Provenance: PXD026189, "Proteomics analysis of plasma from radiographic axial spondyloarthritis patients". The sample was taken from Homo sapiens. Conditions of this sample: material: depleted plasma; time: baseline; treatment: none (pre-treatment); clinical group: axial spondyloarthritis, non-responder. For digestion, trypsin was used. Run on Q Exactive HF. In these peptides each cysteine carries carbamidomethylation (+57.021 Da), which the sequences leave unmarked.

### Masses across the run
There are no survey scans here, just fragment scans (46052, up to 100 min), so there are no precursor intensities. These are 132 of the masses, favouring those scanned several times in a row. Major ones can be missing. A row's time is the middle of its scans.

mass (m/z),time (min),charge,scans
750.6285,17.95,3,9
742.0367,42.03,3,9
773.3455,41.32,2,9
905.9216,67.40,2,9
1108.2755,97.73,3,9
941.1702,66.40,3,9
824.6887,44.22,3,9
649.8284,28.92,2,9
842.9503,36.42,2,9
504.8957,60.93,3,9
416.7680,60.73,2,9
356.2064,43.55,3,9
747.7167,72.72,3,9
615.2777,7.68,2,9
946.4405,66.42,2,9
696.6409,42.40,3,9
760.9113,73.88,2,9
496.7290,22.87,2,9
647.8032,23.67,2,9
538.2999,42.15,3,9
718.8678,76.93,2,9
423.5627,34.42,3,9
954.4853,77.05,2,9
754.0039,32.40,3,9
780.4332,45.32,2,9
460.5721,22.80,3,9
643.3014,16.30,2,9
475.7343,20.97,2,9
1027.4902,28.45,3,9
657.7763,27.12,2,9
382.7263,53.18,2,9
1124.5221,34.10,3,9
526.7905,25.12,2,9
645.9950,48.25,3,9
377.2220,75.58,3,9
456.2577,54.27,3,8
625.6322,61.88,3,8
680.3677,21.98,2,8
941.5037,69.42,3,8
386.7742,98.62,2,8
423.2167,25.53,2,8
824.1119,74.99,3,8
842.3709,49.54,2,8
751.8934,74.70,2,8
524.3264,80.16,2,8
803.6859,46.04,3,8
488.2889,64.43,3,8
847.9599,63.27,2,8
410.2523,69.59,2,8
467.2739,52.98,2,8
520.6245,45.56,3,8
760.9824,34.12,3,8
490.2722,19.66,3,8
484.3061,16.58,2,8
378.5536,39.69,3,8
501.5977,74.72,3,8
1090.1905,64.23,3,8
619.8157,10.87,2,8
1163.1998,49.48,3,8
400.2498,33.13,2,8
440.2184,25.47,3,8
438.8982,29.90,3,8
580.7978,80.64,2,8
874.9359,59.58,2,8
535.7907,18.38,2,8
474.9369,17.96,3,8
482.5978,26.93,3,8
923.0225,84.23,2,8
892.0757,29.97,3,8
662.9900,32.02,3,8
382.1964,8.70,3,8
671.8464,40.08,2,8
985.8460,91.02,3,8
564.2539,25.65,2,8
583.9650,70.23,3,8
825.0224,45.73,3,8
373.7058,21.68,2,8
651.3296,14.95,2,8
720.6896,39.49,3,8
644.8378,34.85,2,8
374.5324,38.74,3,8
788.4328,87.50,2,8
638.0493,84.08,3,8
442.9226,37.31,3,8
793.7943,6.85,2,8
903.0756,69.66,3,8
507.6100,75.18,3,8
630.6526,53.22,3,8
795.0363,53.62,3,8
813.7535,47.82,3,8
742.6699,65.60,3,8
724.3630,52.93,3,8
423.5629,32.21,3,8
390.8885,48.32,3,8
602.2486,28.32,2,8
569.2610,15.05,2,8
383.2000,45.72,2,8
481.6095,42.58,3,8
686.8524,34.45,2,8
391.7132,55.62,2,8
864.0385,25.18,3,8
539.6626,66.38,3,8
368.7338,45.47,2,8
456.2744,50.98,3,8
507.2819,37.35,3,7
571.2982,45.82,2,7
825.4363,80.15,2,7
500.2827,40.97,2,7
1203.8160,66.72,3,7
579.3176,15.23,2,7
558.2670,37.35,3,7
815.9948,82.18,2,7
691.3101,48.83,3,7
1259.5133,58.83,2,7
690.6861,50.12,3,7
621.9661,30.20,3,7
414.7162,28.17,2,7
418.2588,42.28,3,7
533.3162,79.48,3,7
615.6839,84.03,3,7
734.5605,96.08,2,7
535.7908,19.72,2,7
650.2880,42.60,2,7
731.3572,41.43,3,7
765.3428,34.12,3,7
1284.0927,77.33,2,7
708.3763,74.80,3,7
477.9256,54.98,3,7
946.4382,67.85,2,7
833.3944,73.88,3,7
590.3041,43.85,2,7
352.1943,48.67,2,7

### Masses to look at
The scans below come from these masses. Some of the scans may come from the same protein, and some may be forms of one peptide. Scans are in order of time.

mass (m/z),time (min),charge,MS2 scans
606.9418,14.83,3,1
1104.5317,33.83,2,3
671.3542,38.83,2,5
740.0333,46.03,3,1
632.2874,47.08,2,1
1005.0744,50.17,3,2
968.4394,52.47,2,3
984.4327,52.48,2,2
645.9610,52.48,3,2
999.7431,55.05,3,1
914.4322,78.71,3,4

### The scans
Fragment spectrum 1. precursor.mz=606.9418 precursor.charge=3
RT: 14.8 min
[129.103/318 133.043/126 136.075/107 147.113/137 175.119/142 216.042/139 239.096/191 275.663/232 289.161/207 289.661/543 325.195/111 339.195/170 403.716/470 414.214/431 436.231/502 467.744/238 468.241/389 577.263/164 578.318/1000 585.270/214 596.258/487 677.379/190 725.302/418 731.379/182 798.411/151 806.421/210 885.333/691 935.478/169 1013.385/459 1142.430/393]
Fragment annotation:
ion	m/z
y1 +R	175.12
y3 +GG	289.16
y4 +F	436.23
y5 +C	596.26
y6 +E	725.30
y7 +C	885.33
y8 +Q	1013.39
y9 +E	1142.43
b5	578.32
b5²⁺	289.66
b6 +V	677.38
b6²⁺	339.20
b7 +E	806.42
b7²⁺	403.72
b8²⁺ +Q	467.74
immonium C(cam)	133.04
Peptide candidates:
1. VRQGHVEQCECFGGR, 0.99
Source protein: Hepatocyte growth factor activator serine protease (HGFAC, Q04756)

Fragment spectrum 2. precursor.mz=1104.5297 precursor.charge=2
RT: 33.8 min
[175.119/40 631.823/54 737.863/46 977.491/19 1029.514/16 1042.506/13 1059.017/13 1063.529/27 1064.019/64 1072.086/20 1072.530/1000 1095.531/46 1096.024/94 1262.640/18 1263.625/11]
Fragment annotation:
ion	m/z
y1 +R	175.12
y8	977.49
y10 +RE	1262.64
y10²⁺	631.82
y12²⁺ +PD	737.86
parent-CH4SO²⁺	1072.53
parent-H2O²⁺	1095.53
parent-NH3²⁺	1096.02
Peptide candidates:
1. IVSSAM(ox)EPDREYHFGQAVR, 0.60
Source protein: Complement factor H (CFH, P08603), if the peptide is right

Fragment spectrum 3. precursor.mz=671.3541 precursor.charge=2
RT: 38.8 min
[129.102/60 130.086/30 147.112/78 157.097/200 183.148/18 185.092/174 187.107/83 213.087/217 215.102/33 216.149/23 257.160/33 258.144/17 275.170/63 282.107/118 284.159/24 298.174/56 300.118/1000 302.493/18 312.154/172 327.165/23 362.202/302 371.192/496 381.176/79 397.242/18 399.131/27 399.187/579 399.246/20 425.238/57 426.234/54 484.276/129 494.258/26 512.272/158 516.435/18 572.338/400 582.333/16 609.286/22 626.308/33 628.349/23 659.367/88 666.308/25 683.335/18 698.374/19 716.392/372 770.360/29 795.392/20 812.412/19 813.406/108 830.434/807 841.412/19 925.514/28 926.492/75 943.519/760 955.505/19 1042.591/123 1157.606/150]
Fragment annotation:
ion	m/z
y1 +K	147.11
y2 +Q	275.17
y3 +S	362.20
y5 +PI	572.34
y6 +S	659.37
y7 +G	716.39
y8 +N	830.43
y9 +I	943.52
y10 +V	1042.59
y11 +D	1157.61
b2 +SP	185.09
b3 +D	300.12
b4 +V	399.19
b5 +I	512.27
b6 +N	626.31
b7 +G	683.34
b8 +S	770.36
y1-H2O	129.10
y1-NH3	130.09
y2-H2O	257.16
y2-NH3	258.14
y7-H2O	698.37
y8-H2O	812.41
y8-NH3	813.41
y9-H2O	925.51
y9-NH3	926.49
b3-H2O	282.11
b4-H2O	381.18
b5-H2O	494.26
b6-NH3	609.29
b7-NH3	666.31
a2	157.10
a4	371.19
a5	484.28
internal-DV-CO	187.11
internal-PD	213.09
internal-DV	215.10
internal-SPI	298.17
internal-PDV	312.15
internal-PDVI	425.24
internal-PISQ	426.23
Peptide candidates:
1. SPDVINGSPISQK, 0.99
Source protein: Complement factor H (CFH, P08603)

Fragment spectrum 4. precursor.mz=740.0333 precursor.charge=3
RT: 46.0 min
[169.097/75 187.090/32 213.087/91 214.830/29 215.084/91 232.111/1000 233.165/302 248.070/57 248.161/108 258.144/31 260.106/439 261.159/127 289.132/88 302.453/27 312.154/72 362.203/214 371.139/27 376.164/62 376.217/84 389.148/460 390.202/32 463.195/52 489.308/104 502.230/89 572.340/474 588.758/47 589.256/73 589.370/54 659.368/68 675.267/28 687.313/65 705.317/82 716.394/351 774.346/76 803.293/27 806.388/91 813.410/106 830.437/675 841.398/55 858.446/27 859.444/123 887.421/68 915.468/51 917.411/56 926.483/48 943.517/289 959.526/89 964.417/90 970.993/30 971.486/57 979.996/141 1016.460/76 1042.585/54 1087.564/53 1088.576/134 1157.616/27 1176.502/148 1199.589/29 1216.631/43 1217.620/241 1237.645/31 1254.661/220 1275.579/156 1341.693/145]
Against scan 3, the neutral mass is about 876.38 Da heavier. The peaks in common include that scan's y3, y5, y6, y7, y8, y9, y10 and y11. Shifted by that mass: scan 3's b3 to 1176.50 (b10 here), b4 to 1275.58 (b11 here).
Fragment annotation:
ion	m/z
y3 +SQK	362.20
y5 +PI	572.34
y6 +S	659.37
y7 +G	716.39
y8 +N	830.44
y9 +I	943.52
y10 +V	1042.59
y11 +D	1157.62
y12 +P	1254.66
y13 +S	1341.69
y17²⁺	915.47
y18²⁺ +E	980.00
b2 +CV	260.11
b3 +E	389.15
b4 +I	502.23
b5 +S	589.26
b8 +CKS	964.42
b10 +PD	1176.50
b10²⁺	588.76
b11 +V	1275.58
y2-NH3	258.14
y8-NH3	813.41
y9-NH3	926.48
y12-NH3	1237.65
y18-H2O²⁺	970.99
y18-NH3²⁺	971.49
b3-H2O	371.14
a2	232.11
internal-PD	213.09
internal-SC	248.07
internal-CK	289.13
internal-PDV	312.15
internal-SCK	376.16
internal-SCKS	463.20
Peptide candidates:
1. CVEISCKSPDVINGSPISQK, 0.99
Source protein: Complement factor H (CFH, P08603)

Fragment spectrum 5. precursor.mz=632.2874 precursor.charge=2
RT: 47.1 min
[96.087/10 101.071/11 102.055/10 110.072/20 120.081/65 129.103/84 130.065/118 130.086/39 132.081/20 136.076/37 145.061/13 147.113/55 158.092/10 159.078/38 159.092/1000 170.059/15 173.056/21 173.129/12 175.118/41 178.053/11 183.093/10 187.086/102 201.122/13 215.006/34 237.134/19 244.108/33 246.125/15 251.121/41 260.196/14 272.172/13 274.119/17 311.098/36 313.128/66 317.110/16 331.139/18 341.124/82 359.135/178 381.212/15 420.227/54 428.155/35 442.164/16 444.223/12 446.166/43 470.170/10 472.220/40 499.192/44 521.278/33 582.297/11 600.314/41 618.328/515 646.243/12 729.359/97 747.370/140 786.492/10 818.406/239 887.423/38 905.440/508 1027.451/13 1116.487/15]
Fragment annotation:
ion	m/z
y1 +K	147.11
y2 +I	260.20
y3 +C	420.23
y4 +T	521.28
y5 +P	618.33
y6 +Q(deam)	747.37
y7 +A	818.41
y8 +S	905.44
b2 +DG	173.06
b3 +W	359.14
b4 +S	446.17
b6 +AQ(deam)	646.24
y1-H2O	129.10
y1-NH3	130.09
y5-H2O	600.31
y6-H2O	729.36
y8-H2O	887.42
y8-H2O²⁺	444.22
b3-H2O	341.12
b4-H2O	428.16
b5-H2O	499.19
a2	145.06
a3	331.14
internal-SA	159.08
internal-GW	244.11
internal-WS-CO	246.13
internal-WS	274.12
internal-PTCI	472.22
immonium W	159.09
Peptide candidates:
1. DGWSAQ(deam)PTCIK, 0.99
Source protein: Complement factor H (CFH, P08603)

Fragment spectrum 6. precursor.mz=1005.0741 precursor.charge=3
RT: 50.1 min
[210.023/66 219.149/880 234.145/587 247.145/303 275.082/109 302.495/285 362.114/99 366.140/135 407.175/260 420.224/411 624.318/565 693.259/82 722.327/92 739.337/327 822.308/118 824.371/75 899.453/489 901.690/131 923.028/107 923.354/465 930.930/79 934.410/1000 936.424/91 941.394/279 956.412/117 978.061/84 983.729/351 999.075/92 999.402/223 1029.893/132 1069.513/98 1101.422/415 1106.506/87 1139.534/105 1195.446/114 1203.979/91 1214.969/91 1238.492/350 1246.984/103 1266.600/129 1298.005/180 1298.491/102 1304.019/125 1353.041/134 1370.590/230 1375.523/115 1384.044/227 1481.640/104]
Fragment annotation:
ion	m/z
y2 +SK	234.15
y3 +W	420.22
y5 +GF	624.32
y6 +D	739.34
y8 +SD	941.39
y9 +C	1101.42
y10 +H	1238.49
y11²⁺ +M(ox)	693.26
y13²⁺ +EE	822.31
y21²⁺	1246.98
y22²⁺ +N	1304.02
y23²⁺ +C	1384.04
y23³⁺	923.03
b2 +FV	247.15
b3 +C	407.18
b8	956.41
b9 +I	1069.51
b12 +EGD	1370.59
b20²⁺	1195.45
y6-NH3	722.33
y23-NH3²⁺	1375.52
b13-H2O	1481.64
b21-H2O²⁺	1214.97
a2	219.15
parent-H2O³⁺	999.08
parent-NH3³⁺	999.40
internal-CN	275.08
internal-CNS	362.11
Peptide candidates:
1. FVCNSGYKIEGDEEM(ox)HCSDDGFWSK, 0.99
Source protein: Complement factor H (CFH, P08603)

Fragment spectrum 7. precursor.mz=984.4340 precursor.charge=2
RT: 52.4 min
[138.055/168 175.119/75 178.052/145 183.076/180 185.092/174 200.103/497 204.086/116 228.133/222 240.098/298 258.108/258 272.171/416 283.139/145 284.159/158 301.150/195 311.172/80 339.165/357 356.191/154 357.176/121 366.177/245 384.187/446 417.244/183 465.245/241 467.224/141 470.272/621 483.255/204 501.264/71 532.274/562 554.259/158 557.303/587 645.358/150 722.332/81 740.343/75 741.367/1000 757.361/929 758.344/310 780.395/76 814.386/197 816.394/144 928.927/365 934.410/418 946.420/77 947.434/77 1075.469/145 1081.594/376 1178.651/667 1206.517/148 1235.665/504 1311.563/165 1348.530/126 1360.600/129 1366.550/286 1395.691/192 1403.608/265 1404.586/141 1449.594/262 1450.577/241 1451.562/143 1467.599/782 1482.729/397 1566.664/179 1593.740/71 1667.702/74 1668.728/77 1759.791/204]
Fragment annotation:
ion	m/z
y1 +R	175.12
y2 +P	272.17
y4 +PT	470.27
y5 +S	557.30
y9	1075.47
y10 +M	1206.52
y11 +C	1366.55
y12 +T	1467.60
y13 +V	1566.66
y14 +T	1667.70
b2 +AQ	200.10
b3 +T	301.15
b5 +TV	501.26
y3-NH3	356.19
y6-H2O	757.36
y6-NH3	758.34
y7-H2O	814.39
y11-H2O	1348.53
y12-H2O	1449.59
y12-NH3	1450.58
b2-NH3	183.08
b3-H2O	283.14
b4-H2O	384.19
b5-H2O	483.26
internal-SP	185.09
Peptide candidates:
1. AQTTVTCMENGW(diox)SPTPR, 0.85
Source protein: Complement factor H (CFH, P08603)

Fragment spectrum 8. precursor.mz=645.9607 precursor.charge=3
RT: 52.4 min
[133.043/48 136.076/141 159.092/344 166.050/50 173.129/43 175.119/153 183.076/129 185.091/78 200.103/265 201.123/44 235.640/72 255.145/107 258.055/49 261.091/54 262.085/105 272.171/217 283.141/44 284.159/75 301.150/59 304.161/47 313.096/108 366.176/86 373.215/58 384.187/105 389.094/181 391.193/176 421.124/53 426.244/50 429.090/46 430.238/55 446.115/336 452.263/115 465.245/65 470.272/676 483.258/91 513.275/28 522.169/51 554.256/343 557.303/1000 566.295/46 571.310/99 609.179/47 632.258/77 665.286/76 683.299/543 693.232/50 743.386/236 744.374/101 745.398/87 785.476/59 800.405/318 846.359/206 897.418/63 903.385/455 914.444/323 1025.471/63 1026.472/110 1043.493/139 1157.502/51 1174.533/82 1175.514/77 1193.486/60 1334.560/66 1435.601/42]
Compared with scan 7, the neutral mass is about 31.99 Da lighter. Shared peaks include scan 7's b2, b3, y1, y2, y4 and y5. Moved by the same mass: scan 7's y9 to 1043.49, y10 to 1174.53, y11 to 1334.56, y12 to 1435.60.
Fragment annotation:
ion	m/z
y1 +R	175.12
y2 +P	272.17
y3 +T	373.22
y4 +P	470.27
y4²⁺	235.64
y5 +S	557.30
y6 +W	743.39
y7 +G	800.41
y8 +N	914.44
y9 +E	1043.49
y10 +M	1174.53
y11 +C	1334.56
y12 +T	1435.60
b2 +AQ	200.10
b3 +T	301.15
b11	1193.49
y2-NH3	255.15
y4-H2O	452.26
y8-NH3	897.42
y9-H2O	1025.47
y9-NH3	1026.47
y10-NH3	1157.50
b2-NH3	183.08
b3-H2O	283.14
b4-H2O	384.19
b5-H2O	483.26
internal-TV-CO	173.13
internal-SP	185.09
internal-TV	201.12
internal-ME	261.09
internal-TC	262.09
internal-CME	421.12
internal-TCME	522.17
immonium C(cam)	133.04
immonium W	159.09
Peptide candidates:
1. AQTTVTCMENGWSPTPR, 0.99
Source protein: Complement factor H (CFH, P08603)

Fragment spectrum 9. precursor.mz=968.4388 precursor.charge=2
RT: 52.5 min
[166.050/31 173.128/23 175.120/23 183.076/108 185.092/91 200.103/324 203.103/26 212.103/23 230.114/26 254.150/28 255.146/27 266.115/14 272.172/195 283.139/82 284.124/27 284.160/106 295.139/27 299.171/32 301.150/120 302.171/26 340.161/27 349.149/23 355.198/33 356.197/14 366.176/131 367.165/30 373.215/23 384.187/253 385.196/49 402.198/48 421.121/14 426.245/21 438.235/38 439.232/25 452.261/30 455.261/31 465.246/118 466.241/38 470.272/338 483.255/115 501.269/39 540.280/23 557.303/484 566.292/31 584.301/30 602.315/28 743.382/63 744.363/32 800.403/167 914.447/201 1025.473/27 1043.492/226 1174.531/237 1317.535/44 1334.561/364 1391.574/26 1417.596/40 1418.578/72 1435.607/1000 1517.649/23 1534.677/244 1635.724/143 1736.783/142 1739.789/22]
Same neutral mass as scan 8, in a different charge state and at about the same time. Recurring here: scan 8's y5, y6, y7, y8, y9, y10, y11 and y12.
Fragment annotation:
ion	m/z
y1 +R	175.12
y2 +P	272.17
y3 +T	373.22
y4 +P	470.27
y5 +S	557.30
y6 +W	743.38
y7 +G	800.40
y8 +N	914.45
y9 +E	1043.49
y10 +M	1174.53
y11 +C	1334.56
y12 +T	1435.61
y13 +V	1534.68
y14 +T	1635.72
y15 +T	1736.78
b2 +AQ	200.10
b3 +T	301.15
b4 +T	402.20
b5 +V	501.27
b6 +T	602.32
y2-NH3	255.15
y3-NH3	356.20
y4-H2O	452.26
y5-NH3	540.28
y9-H2O	1025.47
y11-NH3	1317.54
y12-H2O	1417.60
y12-NH3	1418.58
y13-NH3	1517.65
b2-NH3	183.08
b3-H2O	283.14
b3-NH3	284.12
b4-H2O	384.19
b5-H2O	483.26
b6-H2O	584.30
internal-SP	185.09
internal-TT	203.10
internal-QT-H2O	212.10
internal-QT	230.11
internal-TTV-H2O	284.16
internal-TTV	302.17
internal-CME	421.12
Peptide candidates:
1. AQTTVTCMENGWSPTPR, 0.99
Source protein: Complement factor H (CFH, P08603)

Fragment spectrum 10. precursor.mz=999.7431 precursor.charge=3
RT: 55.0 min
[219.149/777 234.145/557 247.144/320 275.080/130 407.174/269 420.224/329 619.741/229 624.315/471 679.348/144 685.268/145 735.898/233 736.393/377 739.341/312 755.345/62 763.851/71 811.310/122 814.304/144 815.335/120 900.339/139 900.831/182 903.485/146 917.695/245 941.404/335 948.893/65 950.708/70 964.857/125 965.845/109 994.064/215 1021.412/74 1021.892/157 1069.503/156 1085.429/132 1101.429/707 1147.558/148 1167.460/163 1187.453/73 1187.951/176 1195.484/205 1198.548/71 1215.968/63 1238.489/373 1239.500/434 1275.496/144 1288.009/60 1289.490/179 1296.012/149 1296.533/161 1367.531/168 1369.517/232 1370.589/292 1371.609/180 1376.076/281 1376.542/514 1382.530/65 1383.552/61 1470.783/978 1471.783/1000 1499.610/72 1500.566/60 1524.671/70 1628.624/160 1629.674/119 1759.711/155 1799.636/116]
Compared with scan 6, this peptide measures about 15.99 Da lighter. The peaks in common include scan 6's b12, y2, y3, y5, y6, y8, y9 and y10. Moved by the same mass, divided by the ion's charge: that scan's b20²⁺ to 1187.45, y11²⁺ to 685.27, y13²⁺ to 814.30, y22²⁺ to 1296.01, y23³⁺ to 917.70.
Fragment annotation:
ion	m/z
y2 +SK	234.15
y3 +W	420.22
y5 +GF	624.32
y6 +D	739.34
y8 +SD	941.40
y9 +C	1101.43
y10 +H	1238.49
y10²⁺	619.74
y11 +M	1369.52
y11²⁺	685.27
y13²⁺ +EE	814.30
y15 +GD	1799.64
y15²⁺	900.34
y16²⁺ +E	964.86
y17²⁺ +I	1021.41
y18²⁺ +K	1085.43
y20²⁺ +GY	1195.48
y22²⁺ +NS	1296.01
y23³⁺ +C	917.70
b2 +FV	247.14
b3 +C	407.17
b9	1069.50
b10 +E	1198.55
b12 +GD	1370.59
b15 +EEM	1759.71
b16²⁺ +H	948.89
b20²⁺	1187.45
b21²⁺ +G	1215.97
b22²⁺ +F	1289.49
b23²⁺ +W	1382.53
y23-NH3²⁺	1367.53
b7-NH3	811.31
a2	219.15
parent-NH3³⁺	994.06
internal-CN	275.08
b20²⁺ 13C	1187.95
y10 13C	1239.50
Peptide candidates:
1. FVCNSGYKIEGDEEMHCSDDGFWSK, 0.99
Source protein: Complement factor H (CFH, P08603)

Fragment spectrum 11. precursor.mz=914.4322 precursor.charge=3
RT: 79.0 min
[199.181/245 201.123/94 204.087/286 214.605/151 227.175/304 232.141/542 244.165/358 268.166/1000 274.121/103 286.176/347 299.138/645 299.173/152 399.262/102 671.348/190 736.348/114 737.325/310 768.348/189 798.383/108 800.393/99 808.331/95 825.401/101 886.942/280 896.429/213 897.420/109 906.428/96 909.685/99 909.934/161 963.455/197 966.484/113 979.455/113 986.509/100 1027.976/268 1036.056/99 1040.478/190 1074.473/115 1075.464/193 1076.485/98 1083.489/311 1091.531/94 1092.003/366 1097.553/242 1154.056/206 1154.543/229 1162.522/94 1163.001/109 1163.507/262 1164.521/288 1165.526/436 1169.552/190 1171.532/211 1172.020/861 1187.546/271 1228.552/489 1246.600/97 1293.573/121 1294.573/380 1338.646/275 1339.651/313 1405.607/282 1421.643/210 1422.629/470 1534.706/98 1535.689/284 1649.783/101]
Fragment annotation:
ion	m/z
y2 +GR	232.14
y6	736.35
y10	1164.52
y11 +E	1293.57
y12 +Q(deam)	1422.63
y13 +I	1535.69
y13²⁺	768.35
y15²⁺ +YL	906.43
y16²⁺ +N	963.46
y17²⁺ +E	1027.98
y18²⁺ +Q	1092.00
y19²⁺ +C	1172.02
y20²⁺ +L	1228.55
b3 +VSV	286.18
b4 +L	399.26
y12-NH3	1405.61
y15-H2O²⁺	897.42
y18-NH3²⁺	1083.49
y19-H2O²⁺	1163.00
y19-NH3²⁺	1163.51
b3-H2O	268.17
b7-H2O	798.38
b9-NH3	1076.49
internal-LI-CO	199.18
internal-LI	227.18
internal-LC	274.12
Peptide candidates:
1. VSVLCQENYLIQ(deam)EGEEITCKDGR, 0.65
Source protein: Complement factor H (CFH, P08603), if the peptide is right

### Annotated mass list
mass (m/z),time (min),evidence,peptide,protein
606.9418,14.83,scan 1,VRQGHVEQCECFGGR,HGFAC
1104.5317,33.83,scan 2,IVSSAM(ox)EPDREYHFGQAVR (uncertain),"CFH, if the peptide is right"
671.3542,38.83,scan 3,SPDVINGSPISQK,CFH
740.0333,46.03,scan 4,CVEISCKSPDVINGSPISQK,CFH
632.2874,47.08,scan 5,DGWSAQ(deam)PTCIK,CFH
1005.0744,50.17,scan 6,FVCNSGYKIEGDEEM(ox)HCSDDGFWSK,CFH
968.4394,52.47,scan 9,AQTTVTCMENGWSPTPR,CFH
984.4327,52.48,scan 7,AQTTVTCMENGW(diox)SPTPR,CFH
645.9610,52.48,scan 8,AQTTVTCMENGWSPTPR,CFH
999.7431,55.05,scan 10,FVCNSGYKIEGDEEMHCSDDGFWSK,CFH
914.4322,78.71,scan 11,VSVLCQENYLIQ(deam)EGEEITCKDGR (uncertain),"CFH, if the peptide is right"

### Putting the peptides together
- Scans 3, 4, 5, 6, 7, 8, 9 and 10: 5 peptides of Complement factor H (CFH, P08603). These scans cover residues 176-200, 205-224, 425-441 and 497-507 of its 1231 residues. Scans 2 and 11 may belong here too.